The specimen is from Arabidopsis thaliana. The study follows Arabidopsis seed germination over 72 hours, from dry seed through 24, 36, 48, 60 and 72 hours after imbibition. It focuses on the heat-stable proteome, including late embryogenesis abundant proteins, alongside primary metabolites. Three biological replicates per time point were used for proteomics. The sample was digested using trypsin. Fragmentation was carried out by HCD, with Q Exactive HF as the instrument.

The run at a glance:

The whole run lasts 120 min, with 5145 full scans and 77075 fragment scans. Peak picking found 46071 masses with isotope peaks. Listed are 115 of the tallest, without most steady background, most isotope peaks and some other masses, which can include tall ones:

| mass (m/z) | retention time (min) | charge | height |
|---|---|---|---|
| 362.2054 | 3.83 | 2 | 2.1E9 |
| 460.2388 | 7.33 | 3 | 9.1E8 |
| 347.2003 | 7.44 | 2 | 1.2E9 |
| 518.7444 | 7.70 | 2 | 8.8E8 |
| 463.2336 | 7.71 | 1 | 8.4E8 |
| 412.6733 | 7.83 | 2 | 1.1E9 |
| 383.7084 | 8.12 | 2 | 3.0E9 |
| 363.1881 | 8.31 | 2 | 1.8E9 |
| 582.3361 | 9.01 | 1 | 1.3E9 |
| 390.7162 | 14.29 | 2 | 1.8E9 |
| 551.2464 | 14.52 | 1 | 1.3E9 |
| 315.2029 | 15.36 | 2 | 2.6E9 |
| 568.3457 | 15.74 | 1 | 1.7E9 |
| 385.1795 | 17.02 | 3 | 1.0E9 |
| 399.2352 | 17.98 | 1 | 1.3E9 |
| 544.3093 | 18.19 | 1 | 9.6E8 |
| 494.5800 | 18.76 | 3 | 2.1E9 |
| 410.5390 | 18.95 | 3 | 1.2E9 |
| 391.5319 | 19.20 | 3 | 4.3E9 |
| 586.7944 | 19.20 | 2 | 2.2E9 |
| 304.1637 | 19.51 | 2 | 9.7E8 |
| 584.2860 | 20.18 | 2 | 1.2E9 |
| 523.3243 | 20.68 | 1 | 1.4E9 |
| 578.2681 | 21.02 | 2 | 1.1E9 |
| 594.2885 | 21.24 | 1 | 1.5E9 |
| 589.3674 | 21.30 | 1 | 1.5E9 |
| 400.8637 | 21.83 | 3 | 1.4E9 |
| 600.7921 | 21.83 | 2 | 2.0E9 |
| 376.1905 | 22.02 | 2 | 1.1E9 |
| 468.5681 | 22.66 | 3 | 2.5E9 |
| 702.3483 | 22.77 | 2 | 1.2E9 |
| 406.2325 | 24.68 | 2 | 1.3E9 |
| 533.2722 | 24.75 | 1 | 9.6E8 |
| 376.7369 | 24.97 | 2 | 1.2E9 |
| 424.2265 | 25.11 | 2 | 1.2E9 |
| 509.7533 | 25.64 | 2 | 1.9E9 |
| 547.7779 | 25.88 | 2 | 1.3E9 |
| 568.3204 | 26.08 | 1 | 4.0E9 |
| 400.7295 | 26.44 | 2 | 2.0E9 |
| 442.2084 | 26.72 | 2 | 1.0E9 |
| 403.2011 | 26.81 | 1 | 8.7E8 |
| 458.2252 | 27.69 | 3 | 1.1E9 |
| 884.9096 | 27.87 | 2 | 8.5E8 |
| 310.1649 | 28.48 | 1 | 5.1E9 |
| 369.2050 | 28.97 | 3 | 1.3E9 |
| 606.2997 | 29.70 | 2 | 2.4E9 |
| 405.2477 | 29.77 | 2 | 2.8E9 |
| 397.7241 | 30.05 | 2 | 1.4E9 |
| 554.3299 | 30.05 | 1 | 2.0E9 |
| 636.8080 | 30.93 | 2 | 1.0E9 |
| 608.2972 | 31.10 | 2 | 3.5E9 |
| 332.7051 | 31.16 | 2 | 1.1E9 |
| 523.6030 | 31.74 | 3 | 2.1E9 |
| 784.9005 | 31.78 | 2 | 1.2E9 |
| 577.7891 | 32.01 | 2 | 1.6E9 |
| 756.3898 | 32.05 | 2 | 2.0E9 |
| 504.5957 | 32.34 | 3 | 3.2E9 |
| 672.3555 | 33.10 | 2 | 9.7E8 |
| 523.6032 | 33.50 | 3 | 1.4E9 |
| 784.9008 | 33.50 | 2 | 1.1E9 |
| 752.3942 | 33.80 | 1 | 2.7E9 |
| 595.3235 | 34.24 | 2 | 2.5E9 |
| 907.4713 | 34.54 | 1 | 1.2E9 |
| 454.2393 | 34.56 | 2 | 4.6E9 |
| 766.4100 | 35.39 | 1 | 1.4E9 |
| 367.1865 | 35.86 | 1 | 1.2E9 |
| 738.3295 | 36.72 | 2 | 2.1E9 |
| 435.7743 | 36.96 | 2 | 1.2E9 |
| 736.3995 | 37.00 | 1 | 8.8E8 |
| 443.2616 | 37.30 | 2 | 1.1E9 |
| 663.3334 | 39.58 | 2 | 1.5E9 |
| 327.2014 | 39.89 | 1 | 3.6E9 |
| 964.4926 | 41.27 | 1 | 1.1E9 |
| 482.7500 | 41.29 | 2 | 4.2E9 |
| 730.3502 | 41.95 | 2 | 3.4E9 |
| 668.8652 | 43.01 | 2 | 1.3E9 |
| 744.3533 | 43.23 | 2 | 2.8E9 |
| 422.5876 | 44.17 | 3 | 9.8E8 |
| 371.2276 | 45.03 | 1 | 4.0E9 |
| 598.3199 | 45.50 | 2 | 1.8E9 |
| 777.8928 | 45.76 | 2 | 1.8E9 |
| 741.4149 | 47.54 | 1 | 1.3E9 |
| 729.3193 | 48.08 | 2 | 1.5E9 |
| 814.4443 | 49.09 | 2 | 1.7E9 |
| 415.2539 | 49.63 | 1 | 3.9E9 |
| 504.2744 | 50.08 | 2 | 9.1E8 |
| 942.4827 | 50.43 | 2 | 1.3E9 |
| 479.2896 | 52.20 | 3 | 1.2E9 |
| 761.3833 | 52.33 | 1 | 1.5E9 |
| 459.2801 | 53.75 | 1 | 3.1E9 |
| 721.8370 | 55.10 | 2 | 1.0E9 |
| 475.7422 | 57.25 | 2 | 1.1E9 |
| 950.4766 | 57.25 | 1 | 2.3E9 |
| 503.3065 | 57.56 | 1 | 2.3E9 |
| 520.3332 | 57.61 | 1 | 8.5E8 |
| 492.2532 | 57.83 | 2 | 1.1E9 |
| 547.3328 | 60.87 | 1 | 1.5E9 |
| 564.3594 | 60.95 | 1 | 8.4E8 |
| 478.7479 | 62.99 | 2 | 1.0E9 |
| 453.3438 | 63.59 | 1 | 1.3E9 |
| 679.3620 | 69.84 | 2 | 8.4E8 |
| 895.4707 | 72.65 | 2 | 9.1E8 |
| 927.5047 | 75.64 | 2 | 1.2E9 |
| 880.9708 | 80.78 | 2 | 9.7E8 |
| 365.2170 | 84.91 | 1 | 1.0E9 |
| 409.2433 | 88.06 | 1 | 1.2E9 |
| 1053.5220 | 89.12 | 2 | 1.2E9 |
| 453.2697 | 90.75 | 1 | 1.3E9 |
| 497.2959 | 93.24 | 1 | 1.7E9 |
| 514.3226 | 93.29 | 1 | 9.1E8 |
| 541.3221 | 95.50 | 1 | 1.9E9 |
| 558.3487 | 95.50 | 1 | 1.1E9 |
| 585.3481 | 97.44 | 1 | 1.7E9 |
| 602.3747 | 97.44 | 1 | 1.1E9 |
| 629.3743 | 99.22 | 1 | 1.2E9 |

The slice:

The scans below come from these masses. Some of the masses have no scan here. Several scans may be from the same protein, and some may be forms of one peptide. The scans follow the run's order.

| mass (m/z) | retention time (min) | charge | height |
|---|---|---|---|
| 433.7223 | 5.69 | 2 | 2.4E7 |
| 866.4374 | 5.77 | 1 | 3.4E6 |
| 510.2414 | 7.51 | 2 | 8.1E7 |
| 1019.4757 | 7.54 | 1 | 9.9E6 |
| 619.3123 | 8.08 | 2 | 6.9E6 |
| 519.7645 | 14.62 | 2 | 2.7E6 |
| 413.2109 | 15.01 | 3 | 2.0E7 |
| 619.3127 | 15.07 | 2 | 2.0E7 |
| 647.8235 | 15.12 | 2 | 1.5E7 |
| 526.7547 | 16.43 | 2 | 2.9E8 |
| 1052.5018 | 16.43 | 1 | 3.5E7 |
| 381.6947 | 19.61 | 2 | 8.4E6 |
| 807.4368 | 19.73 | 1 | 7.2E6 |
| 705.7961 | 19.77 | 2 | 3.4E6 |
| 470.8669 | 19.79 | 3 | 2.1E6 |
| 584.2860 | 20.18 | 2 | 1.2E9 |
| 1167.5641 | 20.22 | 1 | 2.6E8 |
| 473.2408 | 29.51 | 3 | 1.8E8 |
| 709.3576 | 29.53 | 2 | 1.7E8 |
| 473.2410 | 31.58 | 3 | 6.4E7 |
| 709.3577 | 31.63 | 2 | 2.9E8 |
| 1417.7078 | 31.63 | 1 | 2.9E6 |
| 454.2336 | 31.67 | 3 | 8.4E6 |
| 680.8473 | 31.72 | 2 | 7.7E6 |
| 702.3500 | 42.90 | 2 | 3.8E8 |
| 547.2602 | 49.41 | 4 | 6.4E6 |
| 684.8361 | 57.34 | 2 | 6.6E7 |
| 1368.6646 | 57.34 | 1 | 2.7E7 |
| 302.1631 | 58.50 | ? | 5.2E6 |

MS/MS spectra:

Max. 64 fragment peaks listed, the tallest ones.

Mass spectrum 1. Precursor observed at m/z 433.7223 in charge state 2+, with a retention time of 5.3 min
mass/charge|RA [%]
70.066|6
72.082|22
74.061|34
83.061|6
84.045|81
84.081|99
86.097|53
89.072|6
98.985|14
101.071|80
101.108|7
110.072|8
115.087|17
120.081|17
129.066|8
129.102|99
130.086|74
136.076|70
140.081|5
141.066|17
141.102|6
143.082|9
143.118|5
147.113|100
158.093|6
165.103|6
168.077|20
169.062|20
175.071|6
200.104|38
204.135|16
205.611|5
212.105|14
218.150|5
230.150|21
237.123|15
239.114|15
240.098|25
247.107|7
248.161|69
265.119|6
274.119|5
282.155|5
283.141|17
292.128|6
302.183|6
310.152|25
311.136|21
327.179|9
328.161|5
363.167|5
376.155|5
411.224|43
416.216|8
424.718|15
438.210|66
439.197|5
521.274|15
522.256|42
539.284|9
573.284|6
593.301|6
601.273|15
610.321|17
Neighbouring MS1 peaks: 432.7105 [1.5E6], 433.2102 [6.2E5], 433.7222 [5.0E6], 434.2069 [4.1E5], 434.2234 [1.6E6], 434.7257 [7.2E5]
Rank 1: QGAAQYTK (0.99)
From: Late embryogenesis abundant protein 29 (LEA29, Q9LW12)
Matched peaks:
imm. T	74.061
imm. Q-NH3	84.045
imm. K-NH3	84.081
a1	101.071
imm. K	101.108
internal AA-CO	115.087
internal GA	129.066
y1-H2O	129.102
y1-NH3	130.086
imm. Y	136.076
internal AA	143.082
y1	147.113
a2	158.093
b2-H2O	168.077
b2-NH3	169.062
internal AQ	200.104
y2-H2O	230.150
internal YT-CO	237.123
b3-H2O	239.114
b3-NH3	240.098
internal YT-H2O	247.107
y2	248.161
internal YT	265.119
internal QY	292.128
b4-H2O	310.152
b4-NH3	311.136
b4	328.161
internal AQY	363.167
y3	411.224
prec-H2O^2+	424.718
b5-H2O	438.210
b5-NH3	439.197
y4-H2O	521.274
y4-NH3	522.256
y4	539.284
b6-H2O	601.273
y5	610.321

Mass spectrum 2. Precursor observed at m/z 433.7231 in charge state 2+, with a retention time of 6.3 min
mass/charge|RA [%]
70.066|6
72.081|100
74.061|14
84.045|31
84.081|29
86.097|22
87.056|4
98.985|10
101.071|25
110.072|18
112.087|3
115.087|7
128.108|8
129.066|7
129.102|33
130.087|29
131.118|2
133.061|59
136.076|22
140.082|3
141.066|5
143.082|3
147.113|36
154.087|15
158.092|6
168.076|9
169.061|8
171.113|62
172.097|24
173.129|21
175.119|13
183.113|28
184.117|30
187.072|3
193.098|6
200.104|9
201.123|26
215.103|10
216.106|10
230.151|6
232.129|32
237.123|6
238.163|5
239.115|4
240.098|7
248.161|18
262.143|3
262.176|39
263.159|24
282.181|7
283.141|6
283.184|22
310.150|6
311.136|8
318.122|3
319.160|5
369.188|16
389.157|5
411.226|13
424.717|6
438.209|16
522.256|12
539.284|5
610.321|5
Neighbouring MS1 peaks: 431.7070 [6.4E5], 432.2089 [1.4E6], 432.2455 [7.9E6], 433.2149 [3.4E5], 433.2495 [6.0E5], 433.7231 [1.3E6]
Same precursor as scan 1. Recurring here: that scan's y1, y2, y3, y4 and y5.
Rank 1: QGAAQYTK (0.99)
From: Late embryogenesis abundant protein 29 (LEA29, Q9LW12)
Matched peaks:
imm. T	74.061
imm. Q-NH3	84.045
imm. K-NH3	84.081
a1	101.071
y1-H2O	129.102
y1-NH3	130.087
imm. Y	136.076
y1	147.113
a2	158.092
b2-H2O	168.076
b2-NH3	169.061
internal GAA	200.104
y2-H2O	230.151
b3-H2O	239.115
b3-NH3	240.098
y2	248.161
b4-H2O	310.150
b4-NH3	311.136
y3	411.226
prec-H2O^2+	424.717
b5-H2O	438.209
y4-NH3	522.256
y4	539.284
y5	610.321

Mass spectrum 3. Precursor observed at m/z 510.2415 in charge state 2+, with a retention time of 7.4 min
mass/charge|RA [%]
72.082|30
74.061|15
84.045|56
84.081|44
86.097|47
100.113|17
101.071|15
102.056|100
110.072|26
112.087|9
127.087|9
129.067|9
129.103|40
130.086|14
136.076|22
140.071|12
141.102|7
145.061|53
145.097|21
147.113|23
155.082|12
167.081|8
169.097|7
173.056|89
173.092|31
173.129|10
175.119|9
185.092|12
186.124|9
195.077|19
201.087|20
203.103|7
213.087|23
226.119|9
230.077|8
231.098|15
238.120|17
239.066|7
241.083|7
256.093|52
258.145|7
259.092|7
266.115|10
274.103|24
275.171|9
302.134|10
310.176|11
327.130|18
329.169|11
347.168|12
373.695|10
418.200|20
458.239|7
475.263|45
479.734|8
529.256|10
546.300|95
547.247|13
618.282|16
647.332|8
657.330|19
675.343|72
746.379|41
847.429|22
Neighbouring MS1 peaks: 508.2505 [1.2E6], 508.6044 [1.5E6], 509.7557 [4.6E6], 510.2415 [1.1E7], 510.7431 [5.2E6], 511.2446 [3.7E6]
Rank 1: (carb)-ETAEAGRDK (0.90)
From: Late embryogenesis abundant protein 29 (LEA29, Q9LW12)
Matched peaks:
imm. T	74.061
imm. E-H2O	84.045
imm. K-NH3	84.081
internal AG-CO	101.071
imm. E	102.056
imm. R-NH3	112.087
internal AG	129.067
y1-H2O	129.103
y1-NH3	130.086
a1	145.061
internal TA-CO	145.097
y1	147.113
internal TA-H2O	155.082
b1	173.056
internal TA	173.092
internal AE	201.087
b2-H2O	256.093
b2	274.103
internal TAE	302.134
b3-H2O	327.130
y6-H2O^2+	329.169
y7^2+	373.695
y4-NH3	458.239
y4	475.263
y5	546.300
y6-H2O	657.330
y6	675.343
y7	746.379
y8	847.429

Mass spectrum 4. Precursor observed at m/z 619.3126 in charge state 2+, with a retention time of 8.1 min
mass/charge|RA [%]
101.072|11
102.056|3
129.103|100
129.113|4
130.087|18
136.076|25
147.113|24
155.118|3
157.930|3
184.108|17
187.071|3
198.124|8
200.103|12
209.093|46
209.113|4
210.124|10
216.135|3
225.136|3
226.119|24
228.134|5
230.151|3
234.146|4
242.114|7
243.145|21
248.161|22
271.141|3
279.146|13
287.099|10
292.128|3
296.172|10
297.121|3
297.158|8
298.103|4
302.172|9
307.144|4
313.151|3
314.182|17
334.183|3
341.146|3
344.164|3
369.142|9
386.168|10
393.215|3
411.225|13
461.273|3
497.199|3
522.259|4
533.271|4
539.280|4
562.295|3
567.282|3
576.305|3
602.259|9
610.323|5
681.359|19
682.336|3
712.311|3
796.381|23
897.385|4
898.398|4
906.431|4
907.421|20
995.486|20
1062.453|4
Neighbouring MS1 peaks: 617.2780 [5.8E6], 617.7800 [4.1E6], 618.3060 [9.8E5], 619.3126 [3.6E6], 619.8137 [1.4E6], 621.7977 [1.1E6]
Rank 1: NKAQDAAQYTK (0.99)
From: Late embryogenesis abundant protein 29 (LEA29, Q9LW12)
Matched peaks:
imm. Q	101.072
y1-H2O	129.103
y1-NH3	130.087
imm. Y	136.076
y1	147.113
internal DA	187.071
internal AQ	200.103
b2-H2O	225.136
b2-NH3	226.119
y2-H2O	230.151
b2	243.145
y2	248.161
internal AAQ	271.141
internal QY	292.128
b3-H2O	296.172
b3-NH3	297.158
b3	314.182
internal AQDA	386.168
y3-H2O	393.215
y3	411.225
y4-NH3	522.259
y4	539.280
y10^2+	562.295
y5	610.323
y6	681.359
y7	796.381
y8-H2O	906.431
y8-NH3	907.421
y9	995.486

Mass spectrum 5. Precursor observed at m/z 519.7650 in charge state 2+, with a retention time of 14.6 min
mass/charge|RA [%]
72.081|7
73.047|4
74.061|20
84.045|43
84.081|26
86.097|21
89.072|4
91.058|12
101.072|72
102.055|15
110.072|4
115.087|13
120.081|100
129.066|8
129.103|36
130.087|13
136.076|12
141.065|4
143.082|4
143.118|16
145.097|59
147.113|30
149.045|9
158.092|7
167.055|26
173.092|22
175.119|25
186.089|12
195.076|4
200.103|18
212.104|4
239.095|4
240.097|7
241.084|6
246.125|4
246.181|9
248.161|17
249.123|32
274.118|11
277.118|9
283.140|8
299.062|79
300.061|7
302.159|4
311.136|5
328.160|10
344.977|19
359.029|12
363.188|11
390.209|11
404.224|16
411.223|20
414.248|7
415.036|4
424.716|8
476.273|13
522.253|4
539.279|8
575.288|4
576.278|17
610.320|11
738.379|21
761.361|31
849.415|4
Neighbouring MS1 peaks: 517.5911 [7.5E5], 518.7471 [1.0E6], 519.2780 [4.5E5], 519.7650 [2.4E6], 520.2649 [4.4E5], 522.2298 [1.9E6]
Against scan 2, the neutral mass is about 172.08 Da heavier. Shared peaks include that scan's y1, y2, y3, y4 and y5.
Rank 1: TAQGAAQYTK (0.99)
From: Late embryogenesis abundant protein 29 (LEA29, Q9LW12)
Matched peaks:
a1	74.061
imm. Q-NH3	84.045
imm. K-NH3	84.081
imm. Q	101.072
y1-H2O	129.103
y1-NH3	130.087
imm. Y	136.076
a2	145.097
y1	147.113
b2	173.092
internal GAA	200.103
y2	248.161
b3-H2O	283.140
internal AQGA	328.160
y3	411.223
y8-H2O^2+	424.716
y4-NH3	522.253
y4	539.279
y5	610.320
y7	738.379
y8-NH3	849.415

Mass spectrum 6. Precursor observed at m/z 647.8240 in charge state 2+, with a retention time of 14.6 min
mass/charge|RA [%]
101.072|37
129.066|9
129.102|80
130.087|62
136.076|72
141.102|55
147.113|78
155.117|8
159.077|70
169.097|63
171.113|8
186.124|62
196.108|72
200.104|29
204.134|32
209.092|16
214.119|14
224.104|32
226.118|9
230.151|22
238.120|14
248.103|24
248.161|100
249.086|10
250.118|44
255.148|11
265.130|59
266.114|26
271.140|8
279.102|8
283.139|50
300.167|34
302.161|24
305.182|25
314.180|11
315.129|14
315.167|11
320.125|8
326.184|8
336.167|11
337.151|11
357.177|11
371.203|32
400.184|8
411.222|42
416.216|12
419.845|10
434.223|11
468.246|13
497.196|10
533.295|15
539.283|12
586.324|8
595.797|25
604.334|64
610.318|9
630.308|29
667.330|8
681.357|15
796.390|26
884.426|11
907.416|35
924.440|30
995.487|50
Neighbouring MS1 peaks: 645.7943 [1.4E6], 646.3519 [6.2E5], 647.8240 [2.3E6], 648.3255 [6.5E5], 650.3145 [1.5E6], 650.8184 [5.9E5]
Against scan 4, the neutral mass is about 57.02 Da heavier. Shared peaks include that scan's y1, y2, y3, y4, y5, y6, y7 and y9. Shifted by that mass: that scan's b2 to 300.167, b3 to 371.203.
Rank 1: (cam)-NKAQDAAQYTK (0.65); or NK(cam)AQDAAQYTK (0.10)
The fragments leave the site open.
From: Late embryogenesis abundant protein 29 (LEA29, Q9LW12), if the peptide is right
Matched peaks for the leading candidate:
imm. Q	101.072
y1-H2O	129.102
y1-NH3	130.087
imm. Y	136.076
y1	147.113
y2-H2O	230.151
y2	248.161
internal AAQ	271.140
b2-NH3	283.139
b2	300.167
internal AQD	315.129
b3	371.203
y3	411.222
y4	539.283
y5	610.318
y6	681.357
y7	796.390
b8	884.426
y8-NH3	907.416
y8	924.440
y9	995.487

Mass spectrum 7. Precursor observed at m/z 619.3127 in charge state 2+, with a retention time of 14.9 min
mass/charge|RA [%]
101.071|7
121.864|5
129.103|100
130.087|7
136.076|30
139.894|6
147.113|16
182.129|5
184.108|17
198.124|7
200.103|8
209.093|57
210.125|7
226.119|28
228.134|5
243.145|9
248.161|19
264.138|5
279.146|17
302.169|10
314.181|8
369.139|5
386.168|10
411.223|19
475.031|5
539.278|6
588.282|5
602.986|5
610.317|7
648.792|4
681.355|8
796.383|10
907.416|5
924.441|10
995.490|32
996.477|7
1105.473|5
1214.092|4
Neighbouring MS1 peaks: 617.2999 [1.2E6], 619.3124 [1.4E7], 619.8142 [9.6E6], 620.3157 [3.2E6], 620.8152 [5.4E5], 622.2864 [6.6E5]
The same precursor as scan 4, but 7 min later. Recurring here: that scan's b3, y1, y2, y3, y4, y5, y6 and y7.
Rank 1: NKAQDAAQYTK (0.99)
From: Late embryogenesis abundant protein 29 (LEA29, Q9LW12)
Matched peaks:
imm. Q	101.071
y1-H2O	129.103
y1-NH3	130.087
imm. Y	136.076
y1	147.113
internal AQ	200.103
b2-NH3	226.119
b2	243.145
y2	248.161
b3	314.181
internal AQDA	386.168
y3	411.223
y4	539.278
y5	610.317
y6	681.355
y7	796.383
y8-NH3	907.416
y8	924.441

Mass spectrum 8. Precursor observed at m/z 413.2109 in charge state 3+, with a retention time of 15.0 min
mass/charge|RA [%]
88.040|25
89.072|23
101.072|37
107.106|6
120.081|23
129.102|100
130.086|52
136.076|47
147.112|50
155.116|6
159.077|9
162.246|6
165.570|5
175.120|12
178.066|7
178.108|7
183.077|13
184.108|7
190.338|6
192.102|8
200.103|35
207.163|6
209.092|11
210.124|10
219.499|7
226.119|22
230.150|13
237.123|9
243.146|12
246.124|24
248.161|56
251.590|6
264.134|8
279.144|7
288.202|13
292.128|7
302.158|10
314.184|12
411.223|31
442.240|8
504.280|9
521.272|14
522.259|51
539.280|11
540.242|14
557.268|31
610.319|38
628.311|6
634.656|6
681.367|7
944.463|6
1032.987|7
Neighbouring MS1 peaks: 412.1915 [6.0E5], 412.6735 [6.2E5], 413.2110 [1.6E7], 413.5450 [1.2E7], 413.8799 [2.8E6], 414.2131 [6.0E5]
The same neutral mass as scan 7, at another charge and at about the same time. Recurring here: scan 7's b2, b3, y1, y2, y3, y4, y5 and y6.
Rank 1: NKAQDAAQYTK (0.99)
From: Late embryogenesis abundant protein 29 (LEA29, Q9LW12)
Matched peaks:
imm. D	88.040
imm. Q	101.072
y1-H2O	129.102
y1-NH3	130.086
imm. Y	136.076
y1	147.112
internal AQ	200.103
b2-NH3	226.119
y2-H2O	230.150
b2	243.146
y2	248.161
internal QY-CO	264.134
internal QY	292.128
b3	314.184
y3	411.223
b4	442.240
y4-H2O	521.272
y4-NH3	522.259
y4	539.280
b5-NH3	540.242
b5	557.268
y5	610.319
b6	628.311
y6	681.367

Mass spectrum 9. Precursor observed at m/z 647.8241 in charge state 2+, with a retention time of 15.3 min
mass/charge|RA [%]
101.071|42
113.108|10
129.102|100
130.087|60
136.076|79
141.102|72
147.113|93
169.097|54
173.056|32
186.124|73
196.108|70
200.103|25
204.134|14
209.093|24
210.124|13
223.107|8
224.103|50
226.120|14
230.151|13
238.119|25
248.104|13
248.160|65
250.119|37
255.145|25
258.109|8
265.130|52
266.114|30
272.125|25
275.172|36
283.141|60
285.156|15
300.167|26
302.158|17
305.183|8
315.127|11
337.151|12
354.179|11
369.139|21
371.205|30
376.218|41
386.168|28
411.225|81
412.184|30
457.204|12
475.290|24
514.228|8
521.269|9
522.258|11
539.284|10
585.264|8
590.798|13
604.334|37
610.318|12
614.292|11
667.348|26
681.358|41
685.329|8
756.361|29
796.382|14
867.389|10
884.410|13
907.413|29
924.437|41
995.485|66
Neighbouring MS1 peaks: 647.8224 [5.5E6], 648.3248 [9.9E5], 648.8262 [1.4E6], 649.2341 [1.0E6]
Rank 1: (cam)-NKAQDAAQYTK (0.40); or NK(cam)AQDAAQYTK (0.35)
The fragments leave the site open.
From: Late embryogenesis abundant protein 29 (LEA29, Q9LW12), if the peptide is right
Matched peaks for the leading candidate:
imm. Q	101.071
y1-H2O	129.102
y1-NH3	130.087
imm. Y	136.076
y1	147.113
internal AQ	200.103
y2-H2O	230.151
y2	248.160
internal DAA	258.109
b2-NH3	283.141
b2	300.167
internal AQD	315.127
b3-NH3	354.179
b3	371.205
internal AQDA	386.168
y3	411.225
y4-H2O	521.269
y4-NH3	522.258
y4	539.284
y5	610.318
b5	614.292
y6	681.358
b6	685.329
b7	756.361
y7	796.382
b8-NH3	867.389
b8	884.410
y8-NH3	907.413
y8	924.437
y9	995.485

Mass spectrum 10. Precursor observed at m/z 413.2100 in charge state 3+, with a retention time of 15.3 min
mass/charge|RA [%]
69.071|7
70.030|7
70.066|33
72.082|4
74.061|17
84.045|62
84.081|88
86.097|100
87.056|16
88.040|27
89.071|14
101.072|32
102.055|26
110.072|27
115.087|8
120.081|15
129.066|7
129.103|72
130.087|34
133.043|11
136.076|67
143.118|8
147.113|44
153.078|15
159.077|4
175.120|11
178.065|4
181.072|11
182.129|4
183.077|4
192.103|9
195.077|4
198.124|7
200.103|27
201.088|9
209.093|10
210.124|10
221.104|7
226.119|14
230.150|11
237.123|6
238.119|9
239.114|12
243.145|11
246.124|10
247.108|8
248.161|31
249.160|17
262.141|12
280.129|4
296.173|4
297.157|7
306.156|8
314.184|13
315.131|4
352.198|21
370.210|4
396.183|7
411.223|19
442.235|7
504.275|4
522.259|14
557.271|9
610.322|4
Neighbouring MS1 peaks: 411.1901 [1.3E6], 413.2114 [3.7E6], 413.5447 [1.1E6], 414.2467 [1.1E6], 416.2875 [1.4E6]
The same neutral mass as scan 4, at another charge, but 7 min later. Shared peaks include scan 4's b2, b3, y1, y2, y3 and y5.
Rank 1: NKAQDAAQYTK (0.99)
From: Late embryogenesis abundant protein 29 (LEA29, Q9LW12)
Matched peaks:
y1^2+	74.061
imm. Q-NH3	84.045
imm. K-NH3	84.081
a1	87.056
imm. D	88.040
imm. Q	101.072
y1-H2O	129.103
y1-NH3	130.087
imm. Y	136.076
y1	147.113
b2-NH3	226.119
y2-H2O	230.150
b2	243.145
y2	248.161
b3-H2O	296.173
b3-NH3	297.157
b3	314.184
internal AQD	315.131
y3	411.223
b4	442.235
y4-NH3	522.259
b5	557.271
y5	610.322

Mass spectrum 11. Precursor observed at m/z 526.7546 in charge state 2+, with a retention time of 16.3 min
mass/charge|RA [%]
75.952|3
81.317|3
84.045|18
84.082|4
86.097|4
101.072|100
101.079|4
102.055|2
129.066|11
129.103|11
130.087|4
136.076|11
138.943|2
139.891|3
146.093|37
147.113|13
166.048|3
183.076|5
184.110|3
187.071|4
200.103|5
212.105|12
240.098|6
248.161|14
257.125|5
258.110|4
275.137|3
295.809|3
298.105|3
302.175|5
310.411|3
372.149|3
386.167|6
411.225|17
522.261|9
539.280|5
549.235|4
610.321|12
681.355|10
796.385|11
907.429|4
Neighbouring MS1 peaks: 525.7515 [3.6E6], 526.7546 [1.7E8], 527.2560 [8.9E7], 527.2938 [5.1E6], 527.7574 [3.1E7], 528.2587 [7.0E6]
Relative to scan 10, the neutral mass is about 185.11 Da lighter. Shared peaks include scan 10's y1, y2, y3 and y5. Shifted by that mass: scan 10's b3 to 129.066 (b1 here), b4 to 257.125 (b2 here), b5 to 372.149 (b3 here).
Rank 1: (cam)-AQDAAQYTK (0.85)
From: Late embryogenesis abundant protein 29 (LEA29, Q9LW12)
Matched peaks:
imm. Q-NH3	84.045
imm. K-NH3	84.082
a1	101.072
b1	129.066
y1-H2O	129.103
y1-NH3	130.087
imm. Y	136.076
y1	147.113
internal DA	187.071
internal AQ	200.103
b2-NH3	240.098
y2	248.161
b2	257.125
internal DAA	258.110
b3	372.149
internal QDAA	386.167
y3	411.225
y4-NH3	522.261
y4	539.280
y5	610.321
y6	681.355
y7	796.385

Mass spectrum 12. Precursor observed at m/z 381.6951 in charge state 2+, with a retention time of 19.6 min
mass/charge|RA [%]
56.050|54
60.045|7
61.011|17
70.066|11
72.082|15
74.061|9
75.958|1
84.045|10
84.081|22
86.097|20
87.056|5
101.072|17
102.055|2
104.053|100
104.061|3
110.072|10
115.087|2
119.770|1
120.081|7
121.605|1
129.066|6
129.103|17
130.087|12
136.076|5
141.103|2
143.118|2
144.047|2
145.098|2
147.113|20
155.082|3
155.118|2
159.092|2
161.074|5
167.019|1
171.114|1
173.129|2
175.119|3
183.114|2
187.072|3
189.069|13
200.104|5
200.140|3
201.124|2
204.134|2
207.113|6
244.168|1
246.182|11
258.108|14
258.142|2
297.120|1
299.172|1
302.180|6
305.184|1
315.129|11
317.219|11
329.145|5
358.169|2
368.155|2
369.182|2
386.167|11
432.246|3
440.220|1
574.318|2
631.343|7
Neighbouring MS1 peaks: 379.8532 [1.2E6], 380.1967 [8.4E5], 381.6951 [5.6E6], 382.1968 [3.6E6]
Rank 1: MGAADAVK (0.99)
From: Late embryogenesis abundant protein 29 (LEA29, Q9LW12)
Matched peaks:
imm. V	72.082
imm. K-NH3	84.081
imm. M	104.053
y1-H2O	129.103
y1-NH3	130.087
y1	147.113
a2	161.074
b2	189.069
internal GAA	200.104
y2	246.182
internal AAD	258.108
internal GAAD	315.129
y3	317.219
internal AADA	329.145
y4	432.246
y6	574.318
y7	631.343

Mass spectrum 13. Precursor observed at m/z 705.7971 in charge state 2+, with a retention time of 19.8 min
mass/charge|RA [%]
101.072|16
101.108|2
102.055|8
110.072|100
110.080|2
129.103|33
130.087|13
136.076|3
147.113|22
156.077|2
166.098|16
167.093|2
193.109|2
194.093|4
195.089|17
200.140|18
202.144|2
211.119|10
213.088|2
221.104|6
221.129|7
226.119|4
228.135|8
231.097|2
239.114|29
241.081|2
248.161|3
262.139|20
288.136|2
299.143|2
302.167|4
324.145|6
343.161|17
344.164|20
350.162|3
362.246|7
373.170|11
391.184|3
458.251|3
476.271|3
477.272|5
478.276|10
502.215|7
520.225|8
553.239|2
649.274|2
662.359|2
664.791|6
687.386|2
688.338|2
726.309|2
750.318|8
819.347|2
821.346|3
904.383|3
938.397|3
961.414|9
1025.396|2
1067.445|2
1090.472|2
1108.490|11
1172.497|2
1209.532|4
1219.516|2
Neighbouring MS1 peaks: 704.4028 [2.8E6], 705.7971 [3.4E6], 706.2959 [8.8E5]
Rank 1: HTFGM(ox)ATEEEDK (0.99)
From: Late embryogenesis abundant protein 29 (LEA29, Q9LW12)
Matched peaks:
imm. K	101.108
imm. E	102.055
imm. H	110.072
y1-H2O	129.103
y1-NH3	130.087
y1	147.113
a2	211.119
internal TE-H2O	213.088
b2-H2O	221.104
internal TE	231.097
b2	239.114
y2	262.139
y3-H2O	373.170
y3	391.184
y4-H2O	502.215
y4	520.225
y5	649.274
y6	750.318
y7	821.346
y9-CH4SO	961.414
y9	1025.396
y10	1172.497
y11-CH4SO	1209.532

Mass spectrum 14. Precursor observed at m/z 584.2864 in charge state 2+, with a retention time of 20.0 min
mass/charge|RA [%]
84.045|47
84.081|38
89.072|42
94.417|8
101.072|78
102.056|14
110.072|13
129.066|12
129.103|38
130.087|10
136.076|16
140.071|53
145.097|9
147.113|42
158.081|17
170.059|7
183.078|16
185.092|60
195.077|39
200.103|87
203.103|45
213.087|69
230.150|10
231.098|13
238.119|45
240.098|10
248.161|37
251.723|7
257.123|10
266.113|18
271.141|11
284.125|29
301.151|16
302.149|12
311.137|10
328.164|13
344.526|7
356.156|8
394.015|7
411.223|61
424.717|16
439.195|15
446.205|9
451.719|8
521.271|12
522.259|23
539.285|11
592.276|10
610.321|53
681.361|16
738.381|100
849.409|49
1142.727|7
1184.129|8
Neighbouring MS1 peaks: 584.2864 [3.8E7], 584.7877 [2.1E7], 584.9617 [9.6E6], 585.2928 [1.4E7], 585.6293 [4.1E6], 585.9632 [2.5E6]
Against scan 5, the neutral mass is about 129.04 Da heavier. Shared peaks include that scan's y1, y2, y3, y4, y5 and y7.
Rank 1: ETAQGAAQYTK (0.99)
From: Late embryogenesis abundant protein 29 (LEA29, Q9LW12)
Matched peaks:
imm. E-H2O	84.045
imm. K-NH3	84.081
imm. Q	101.072
a1	102.056
internal GA	129.066
y1-H2O	129.103
y1-NH3	130.087
imm. Y	136.076
y1	147.113
internal AQ	200.103
a2	203.103
b2-H2O	213.087
y2-H2O	230.150
b2	231.098
y2	248.161
internal AQG	257.123
internal AAQ	271.141
b3-H2O	284.125
internal TAQ	301.151
internal AQGA	328.164
y3	411.223
y8-H2O^2+	424.717
y4-H2O	521.271
y4-NH3	522.259
y4	539.285
y5	610.321
y6	681.361
y7	738.381
y8-NH3	849.409

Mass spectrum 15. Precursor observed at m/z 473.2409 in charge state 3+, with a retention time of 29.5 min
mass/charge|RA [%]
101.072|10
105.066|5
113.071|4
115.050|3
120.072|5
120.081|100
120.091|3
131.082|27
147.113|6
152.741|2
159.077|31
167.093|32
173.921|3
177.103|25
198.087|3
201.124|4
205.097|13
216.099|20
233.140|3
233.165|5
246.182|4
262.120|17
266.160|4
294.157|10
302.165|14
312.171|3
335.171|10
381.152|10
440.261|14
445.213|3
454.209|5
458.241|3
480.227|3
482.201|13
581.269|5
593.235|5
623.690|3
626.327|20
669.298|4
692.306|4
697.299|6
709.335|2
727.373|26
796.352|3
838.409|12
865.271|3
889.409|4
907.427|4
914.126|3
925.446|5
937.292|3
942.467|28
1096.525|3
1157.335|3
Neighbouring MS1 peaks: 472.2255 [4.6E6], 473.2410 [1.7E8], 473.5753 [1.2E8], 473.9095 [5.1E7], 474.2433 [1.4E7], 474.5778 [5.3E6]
Rank 1: TGGFLSQTGEH(cam)VK (0.75)
From: Late embryogenesis abundant protein 29 (LEA29, Q9LW12), if the peptide is right
Matched peaks:
imm. Q	101.072
internal GG	115.050
imm. F	120.081
a2	131.082
y1	147.113
b2	159.077
internal GF-CO	177.103
b3-H2O	198.087
internal LS	201.124
internal GF	205.097
b3	216.099
y2	246.182
internal GGF	262.120
internal H(cam)V-CO	266.160
internal H(cam)V	294.157
internal GEH(cam)	381.152
y3	440.261
b5-H2O	458.241
internal TGEH(cam)	482.201
y5	626.327
y6	727.373
y7-NH3	838.409
y8-NH3	925.446
y8	942.467

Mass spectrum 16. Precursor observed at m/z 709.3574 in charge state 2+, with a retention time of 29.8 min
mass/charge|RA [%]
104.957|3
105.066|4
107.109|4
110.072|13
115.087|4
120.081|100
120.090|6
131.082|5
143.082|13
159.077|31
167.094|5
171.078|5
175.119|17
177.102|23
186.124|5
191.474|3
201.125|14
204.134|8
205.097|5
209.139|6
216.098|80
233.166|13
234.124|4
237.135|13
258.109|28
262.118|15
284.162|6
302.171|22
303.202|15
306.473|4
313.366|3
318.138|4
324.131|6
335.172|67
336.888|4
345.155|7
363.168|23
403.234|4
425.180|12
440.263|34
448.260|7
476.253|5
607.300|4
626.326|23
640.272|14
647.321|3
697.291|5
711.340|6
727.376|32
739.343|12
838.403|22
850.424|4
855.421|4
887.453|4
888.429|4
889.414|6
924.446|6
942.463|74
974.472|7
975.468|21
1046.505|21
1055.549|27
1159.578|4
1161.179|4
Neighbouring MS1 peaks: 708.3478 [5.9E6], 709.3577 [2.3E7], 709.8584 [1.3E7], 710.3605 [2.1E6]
Rank 1: unassigned

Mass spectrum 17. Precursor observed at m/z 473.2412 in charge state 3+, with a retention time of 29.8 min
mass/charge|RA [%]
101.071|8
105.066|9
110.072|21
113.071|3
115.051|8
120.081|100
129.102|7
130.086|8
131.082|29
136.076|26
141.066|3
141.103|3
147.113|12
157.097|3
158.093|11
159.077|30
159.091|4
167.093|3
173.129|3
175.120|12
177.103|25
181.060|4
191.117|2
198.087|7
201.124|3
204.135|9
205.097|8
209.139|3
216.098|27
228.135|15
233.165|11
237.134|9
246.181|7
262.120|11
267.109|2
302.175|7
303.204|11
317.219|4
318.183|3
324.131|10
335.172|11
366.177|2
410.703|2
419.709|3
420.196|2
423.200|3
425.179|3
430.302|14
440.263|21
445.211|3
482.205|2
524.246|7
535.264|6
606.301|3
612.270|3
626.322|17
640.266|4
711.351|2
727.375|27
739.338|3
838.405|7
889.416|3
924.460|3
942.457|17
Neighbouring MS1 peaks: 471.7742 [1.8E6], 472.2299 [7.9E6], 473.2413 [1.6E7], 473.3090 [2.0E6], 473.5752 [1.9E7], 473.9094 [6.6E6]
Rank 1: TGGFLSQTGEH(cam)VK (0.70)
From: Late embryogenesis abundant protein 29 (LEA29, Q9LW12), if the peptide is right
Matched peaks:
imm. Q	101.071
imm. H	110.072
internal GG	115.051
imm. F	120.081
y1-H2O	129.102
y1-NH3	130.086
a2	131.082
b2-H2O	141.066
y1	147.113
b2	159.077
internal LS-CO	173.129
internal GF-CO	177.103
b3-H2O	198.087
internal LS	201.124
internal GF	205.097
b3	216.098
y2	246.181
internal GGF	262.120
internal GFL	318.183
internal EH(cam)	324.131
y7-NH3^2+	419.709
internal EH(cam)V	423.200
y3	440.263
y5	626.322
y6	727.375
y7-NH3	838.405
y8-H2O	924.460
y8	942.457

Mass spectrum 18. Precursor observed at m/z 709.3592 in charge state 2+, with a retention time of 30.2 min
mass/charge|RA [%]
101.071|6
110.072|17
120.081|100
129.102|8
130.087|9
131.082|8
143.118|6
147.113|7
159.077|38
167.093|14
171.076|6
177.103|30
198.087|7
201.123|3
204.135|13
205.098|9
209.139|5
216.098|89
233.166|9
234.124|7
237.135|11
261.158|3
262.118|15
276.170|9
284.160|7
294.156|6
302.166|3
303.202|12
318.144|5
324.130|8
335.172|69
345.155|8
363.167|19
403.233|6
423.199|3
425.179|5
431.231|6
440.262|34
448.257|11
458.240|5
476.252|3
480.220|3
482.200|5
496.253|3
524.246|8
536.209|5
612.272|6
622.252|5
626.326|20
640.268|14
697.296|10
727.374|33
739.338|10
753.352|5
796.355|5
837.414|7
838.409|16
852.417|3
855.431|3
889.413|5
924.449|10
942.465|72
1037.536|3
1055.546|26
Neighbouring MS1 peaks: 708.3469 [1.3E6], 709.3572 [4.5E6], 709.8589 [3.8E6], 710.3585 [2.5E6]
Rank 1: TGGFLSQTGEH(cam)VK (0.40)
From: Late embryogenesis abundant protein 29 (LEA29, Q9LW12), if the peptide is right
Matched peaks:
imm. Q	101.071
imm. H	110.072
imm. F	120.081
y1-H2O	129.102
y1-NH3	130.087
a2	131.082
y1	147.113
b2	159.077
internal GF-CO	177.103
b3-H2O	198.087
internal LS	201.123
internal GF	205.098
b3	216.098
internal FL-CO	233.166
internal FL	261.158
internal GGF	262.118
internal H(cam)V	294.156
internal EH(cam)	324.130
a4	335.172
b4-H2O	345.155
b4	363.167
internal EH(cam)V	423.199
y3	440.262
a5	448.257
b5-H2O	458.240
b5	476.252
internal GEH(cam)V	480.220
internal TGEH(cam)	482.200
y5	626.326
y6	727.374
y7-NH3	838.409
y7	855.431
y8-H2O	924.449
y8	942.465
y9-H2O	1037.536
y9	1055.546

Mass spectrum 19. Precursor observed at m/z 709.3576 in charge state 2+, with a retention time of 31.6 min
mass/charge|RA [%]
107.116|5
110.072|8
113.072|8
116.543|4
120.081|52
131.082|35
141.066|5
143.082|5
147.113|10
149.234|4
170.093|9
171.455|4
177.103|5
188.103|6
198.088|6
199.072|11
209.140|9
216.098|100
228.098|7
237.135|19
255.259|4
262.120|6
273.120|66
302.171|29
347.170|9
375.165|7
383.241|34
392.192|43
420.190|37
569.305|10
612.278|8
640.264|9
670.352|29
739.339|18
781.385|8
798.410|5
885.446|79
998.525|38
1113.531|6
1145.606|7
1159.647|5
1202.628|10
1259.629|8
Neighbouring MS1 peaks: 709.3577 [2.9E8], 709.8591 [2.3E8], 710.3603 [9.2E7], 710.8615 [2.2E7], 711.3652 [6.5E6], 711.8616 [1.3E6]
Rank 1: (cam)-TGGFLSQTGEHVK (0.90)
From: Late embryogenesis abundant protein 29 (LEA29, Q9LW12)
Matched peaks:
imm. H	110.072
imm. F	120.081
a1	131.082
y1	147.113
a2	188.103
b2-H2O	198.088
internal HV-CO	209.140
b2	216.098
internal HV	237.135
internal GGF	262.120
b3	273.120
y3	383.241
a4	392.192
b4	420.190
y5	569.305
y6	670.352
y7-NH3	781.385
y7	798.410
y8	885.446
y9	998.525
y10	1145.606
y11	1202.628
y12	1259.629

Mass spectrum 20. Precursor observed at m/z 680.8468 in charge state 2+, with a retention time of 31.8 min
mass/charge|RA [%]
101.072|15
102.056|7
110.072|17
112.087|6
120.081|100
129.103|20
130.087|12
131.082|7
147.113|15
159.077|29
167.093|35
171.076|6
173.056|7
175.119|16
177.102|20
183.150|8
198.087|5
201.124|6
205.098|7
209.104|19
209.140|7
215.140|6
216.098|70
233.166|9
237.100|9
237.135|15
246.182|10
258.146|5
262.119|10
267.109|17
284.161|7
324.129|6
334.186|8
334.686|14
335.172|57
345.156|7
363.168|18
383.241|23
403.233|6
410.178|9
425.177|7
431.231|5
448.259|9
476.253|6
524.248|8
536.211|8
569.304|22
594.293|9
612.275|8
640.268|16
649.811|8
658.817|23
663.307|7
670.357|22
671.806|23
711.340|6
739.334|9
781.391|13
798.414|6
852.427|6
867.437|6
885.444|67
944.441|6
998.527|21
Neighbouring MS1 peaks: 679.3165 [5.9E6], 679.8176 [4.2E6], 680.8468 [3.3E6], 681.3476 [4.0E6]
Relative to scan 19, this peptide measures about 57.02 Da lighter. Recurring here: scan 19's y1, y3, y5, y6, y7, y8 and y9. Moved by the same mass: that scan's b2 to 159.077, b3 to 216.098, b4 to 363.168.
Rank 1: TGGFLSQTGEHVK (0.99)
From: Late embryogenesis abundant protein 29 (LEA29, Q9LW12)
Matched peaks:
imm. Q	101.072
imm. E	102.056
imm. H	110.072
imm. F	120.081
y1-H2O	129.103
y1-NH3	130.087
a2	131.082
y1	147.113
b2	159.077
internal GF-CO	177.102
b3-H2O	198.087
internal LS	201.124
internal GF	205.098
internal HV-CO	209.140
b3	216.098
internal HV	237.135
y2	246.182
internal GGF	262.119
internal EH	267.109
internal GEH	324.129
a4	335.172
b4-H2O	345.156
b4	363.168
y3	383.241
internal TGEH	425.177
a5	448.259
b5	476.253
y5	569.304
y6	670.357
y7-NH3	781.391
y7	798.414
y8-H2O	867.437
y8	885.444
y9	998.527

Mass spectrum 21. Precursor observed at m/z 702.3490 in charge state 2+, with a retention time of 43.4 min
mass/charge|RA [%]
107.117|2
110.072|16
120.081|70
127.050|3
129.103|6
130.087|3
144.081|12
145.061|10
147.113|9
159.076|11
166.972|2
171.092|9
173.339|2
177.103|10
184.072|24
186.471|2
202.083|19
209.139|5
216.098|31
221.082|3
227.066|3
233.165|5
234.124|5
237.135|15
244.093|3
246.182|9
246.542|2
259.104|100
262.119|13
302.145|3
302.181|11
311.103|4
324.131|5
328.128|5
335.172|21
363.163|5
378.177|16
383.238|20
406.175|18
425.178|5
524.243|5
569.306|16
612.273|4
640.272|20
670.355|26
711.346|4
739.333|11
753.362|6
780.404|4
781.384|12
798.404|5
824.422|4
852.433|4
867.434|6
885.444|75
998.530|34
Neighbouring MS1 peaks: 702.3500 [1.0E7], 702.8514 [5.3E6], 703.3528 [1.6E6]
Against scan 20, the neutral mass is about 43.00 Da heavier. The peaks in common include scan 20's y1, y2, y3, y5, y6, y8 and y9. Moved by the same mass: scan 20's b2 to 202.083, b3 to 259.104, b4 to 406.175.
Rank 1: (carb)-TGGFLSQTGEHVK (0.90)
From: Late embryogenesis abundant protein 29 (LEA29, Q9LW12)
Matched peaks:
imm. H	110.072
imm. F	120.081
y1-H2O	129.103
y1-NH3	130.087
b1	145.061
y1	147.113
internal TG	159.076
b2-H2O	184.072
b2	202.083
internal HV-CO	209.139
internal SQ	216.098
internal HV	237.135
y2	246.182
b3	259.104
internal GGF	262.119
internal GEH	324.131
a4	378.177
y3	383.238
b4	406.175
internal TGEH	425.178
y5	569.306
y6	670.355
y7-H2O	780.404
y7-NH3	781.384
y8-H2O	867.434
y8	885.444
y9	998.530

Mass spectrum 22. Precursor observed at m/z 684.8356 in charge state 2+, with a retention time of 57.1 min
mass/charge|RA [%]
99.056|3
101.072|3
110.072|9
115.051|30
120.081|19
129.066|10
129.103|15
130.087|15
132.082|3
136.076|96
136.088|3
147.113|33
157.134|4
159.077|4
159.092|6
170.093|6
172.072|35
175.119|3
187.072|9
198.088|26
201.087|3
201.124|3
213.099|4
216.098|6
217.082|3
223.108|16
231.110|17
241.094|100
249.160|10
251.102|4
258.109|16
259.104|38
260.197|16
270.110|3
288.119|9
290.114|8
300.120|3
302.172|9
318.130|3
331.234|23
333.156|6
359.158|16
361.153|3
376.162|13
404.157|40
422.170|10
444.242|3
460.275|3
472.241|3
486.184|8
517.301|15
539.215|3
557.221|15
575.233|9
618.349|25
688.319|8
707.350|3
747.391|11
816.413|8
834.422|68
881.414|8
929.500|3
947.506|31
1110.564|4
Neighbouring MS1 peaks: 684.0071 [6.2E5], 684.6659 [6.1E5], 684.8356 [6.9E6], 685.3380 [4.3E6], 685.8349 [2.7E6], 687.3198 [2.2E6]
Rank 1: (carb)-AGSYLSETGEAIK (0.90)
From: Late embryogenesis abundant protein 29 (LEA29, Q9LW12)
Matched peaks:
b1	115.051
y1-H2O	129.103
y1-NH3	130.087
imm. Y	136.076
y1	147.113
internal TG	159.077
b2	172.072
internal GE	187.072
internal EA	201.087
internal LS	201.124
internal SE	217.082
internal SY-CO	223.108
a3	231.110
b3-H2O	241.094
internal SY	251.102
internal GEA	258.109
b3	259.104
y2	260.197
internal ETG-H2O	270.110
internal ETG	288.119
internal SET-H2O	300.120
internal SET	318.130
y3	331.234
internal TGEA	359.158
b4-H2O	404.157
b4	422.170
y4	460.275
y5	517.301
y6	618.349
y7	747.391
y8-H2O	816.413
y8	834.422
y9-H2O	929.500
y9	947.506
y10	1110.564

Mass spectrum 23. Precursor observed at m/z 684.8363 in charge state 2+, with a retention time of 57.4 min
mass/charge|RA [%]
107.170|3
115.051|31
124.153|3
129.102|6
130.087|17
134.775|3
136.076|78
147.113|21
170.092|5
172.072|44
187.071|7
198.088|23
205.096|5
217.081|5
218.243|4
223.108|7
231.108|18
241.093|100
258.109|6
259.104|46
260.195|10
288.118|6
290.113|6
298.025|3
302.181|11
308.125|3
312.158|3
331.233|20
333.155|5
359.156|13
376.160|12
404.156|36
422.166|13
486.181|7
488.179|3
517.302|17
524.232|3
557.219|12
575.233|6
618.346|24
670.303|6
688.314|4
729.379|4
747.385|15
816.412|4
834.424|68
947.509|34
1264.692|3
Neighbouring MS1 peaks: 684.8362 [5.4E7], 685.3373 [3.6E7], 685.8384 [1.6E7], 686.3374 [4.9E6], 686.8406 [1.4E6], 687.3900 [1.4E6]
The same precursor as scan 22 and at about the same time. The peaks in common include scan 22's y1, y2, y3, y5, y6, y7, y8 and y9.
Rank 1: (carb)-AGSYLSETGEAIK (0.90)
From: Late embryogenesis abundant protein 29 (LEA29, Q9LW12)
Matched peaks:
b1	115.051
y1-H2O	129.102
y1-NH3	130.087
imm. Y	136.076
y1	147.113
b2	172.072
internal GE	187.071
internal SE	217.081
a3	231.108
b3-H2O	241.093
internal GEA	258.109
b3	259.104
y2	260.195
internal ETG	288.118
internal GSY-H2O	290.113
internal GSY	308.125
y3	331.233
internal TGEA	359.156
b4-H2O	404.156
b4	422.166
y5	517.302
y6	618.346
y7-H2O	729.379
y7	747.385
y8-H2O	816.412
y8	834.424
y9	947.509

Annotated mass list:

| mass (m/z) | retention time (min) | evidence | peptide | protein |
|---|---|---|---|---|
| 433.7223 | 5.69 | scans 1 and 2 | QGAAQYTK | LEA29 |
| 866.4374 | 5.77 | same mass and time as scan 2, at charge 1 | QGAAQYTK | LEA29 |
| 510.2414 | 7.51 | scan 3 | (carb)-ETAEAGRDK | LEA29 |
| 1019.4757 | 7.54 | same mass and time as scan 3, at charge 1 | (carb)-ETAEAGRDK | LEA29 |
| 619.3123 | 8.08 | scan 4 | NKAQDAAQYTK | LEA29 |
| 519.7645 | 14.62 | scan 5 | TAQGAAQYTK | LEA29 |
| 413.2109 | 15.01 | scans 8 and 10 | NKAQDAAQYTK | LEA29 |
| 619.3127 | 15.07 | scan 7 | NKAQDAAQYTK | LEA29 |
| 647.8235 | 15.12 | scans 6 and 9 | (cam)-NKAQDAAQYTK (uncertain) | LEA29, if the peptide is right |
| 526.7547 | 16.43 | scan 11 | (cam)-AQDAAQYTK | LEA29 |
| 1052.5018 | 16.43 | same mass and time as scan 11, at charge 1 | (cam)-AQDAAQYTK | LEA29 |
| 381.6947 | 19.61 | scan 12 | MGAADAVK | LEA29 |
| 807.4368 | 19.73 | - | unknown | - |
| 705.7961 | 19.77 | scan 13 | HTFGM(ox)ATEEEDK | LEA29 |
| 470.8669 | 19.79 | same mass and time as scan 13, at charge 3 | HTFGM(ox)ATEEEDK | LEA29 |
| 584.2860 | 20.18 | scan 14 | ETAQGAAQYTK | LEA29 |
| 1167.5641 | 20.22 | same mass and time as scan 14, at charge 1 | ETAQGAAQYTK | LEA29 |
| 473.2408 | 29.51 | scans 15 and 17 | TGGFLSQTGEH(cam)VK (uncertain) | LEA29, if the peptide is right |
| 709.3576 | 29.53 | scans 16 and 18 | TGGFLSQTGEH(cam)VK (only a guess) | LEA29, if the peptide is right |
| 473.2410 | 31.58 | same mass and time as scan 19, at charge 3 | (cam)-TGGFLSQTGEHVK | LEA29 |
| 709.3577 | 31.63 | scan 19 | (cam)-TGGFLSQTGEHVK | LEA29 |
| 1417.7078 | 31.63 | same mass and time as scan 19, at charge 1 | (cam)-TGGFLSQTGEHVK | LEA29 |
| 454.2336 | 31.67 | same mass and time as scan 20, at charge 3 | TGGFLSQTGEHVK | LEA29 |
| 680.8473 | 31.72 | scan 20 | TGGFLSQTGEHVK | LEA29 |
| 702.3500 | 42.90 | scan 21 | (carb)-TGGFLSQTGEHVK | LEA29 |
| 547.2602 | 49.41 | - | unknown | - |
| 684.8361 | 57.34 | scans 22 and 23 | (carb)-AGSYLSETGEAIK | LEA29 |
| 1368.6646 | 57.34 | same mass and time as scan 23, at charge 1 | (carb)-AGSYLSETGEAIK | LEA29 |
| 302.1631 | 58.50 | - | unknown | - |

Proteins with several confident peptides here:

- Scans 1, 2, 3, 4, 5, 7, 8, 10, 11, 12, 13, 14, 19, 20, 21, 22 and 23: 10 peptides of Late embryogenesis abundant protein 29 (LEA29, Q9LW12). These scans cover residues 119-175 and 179-198 of its 225 residues. Scans 6, 9, 15, 17 and 18 may belong here too.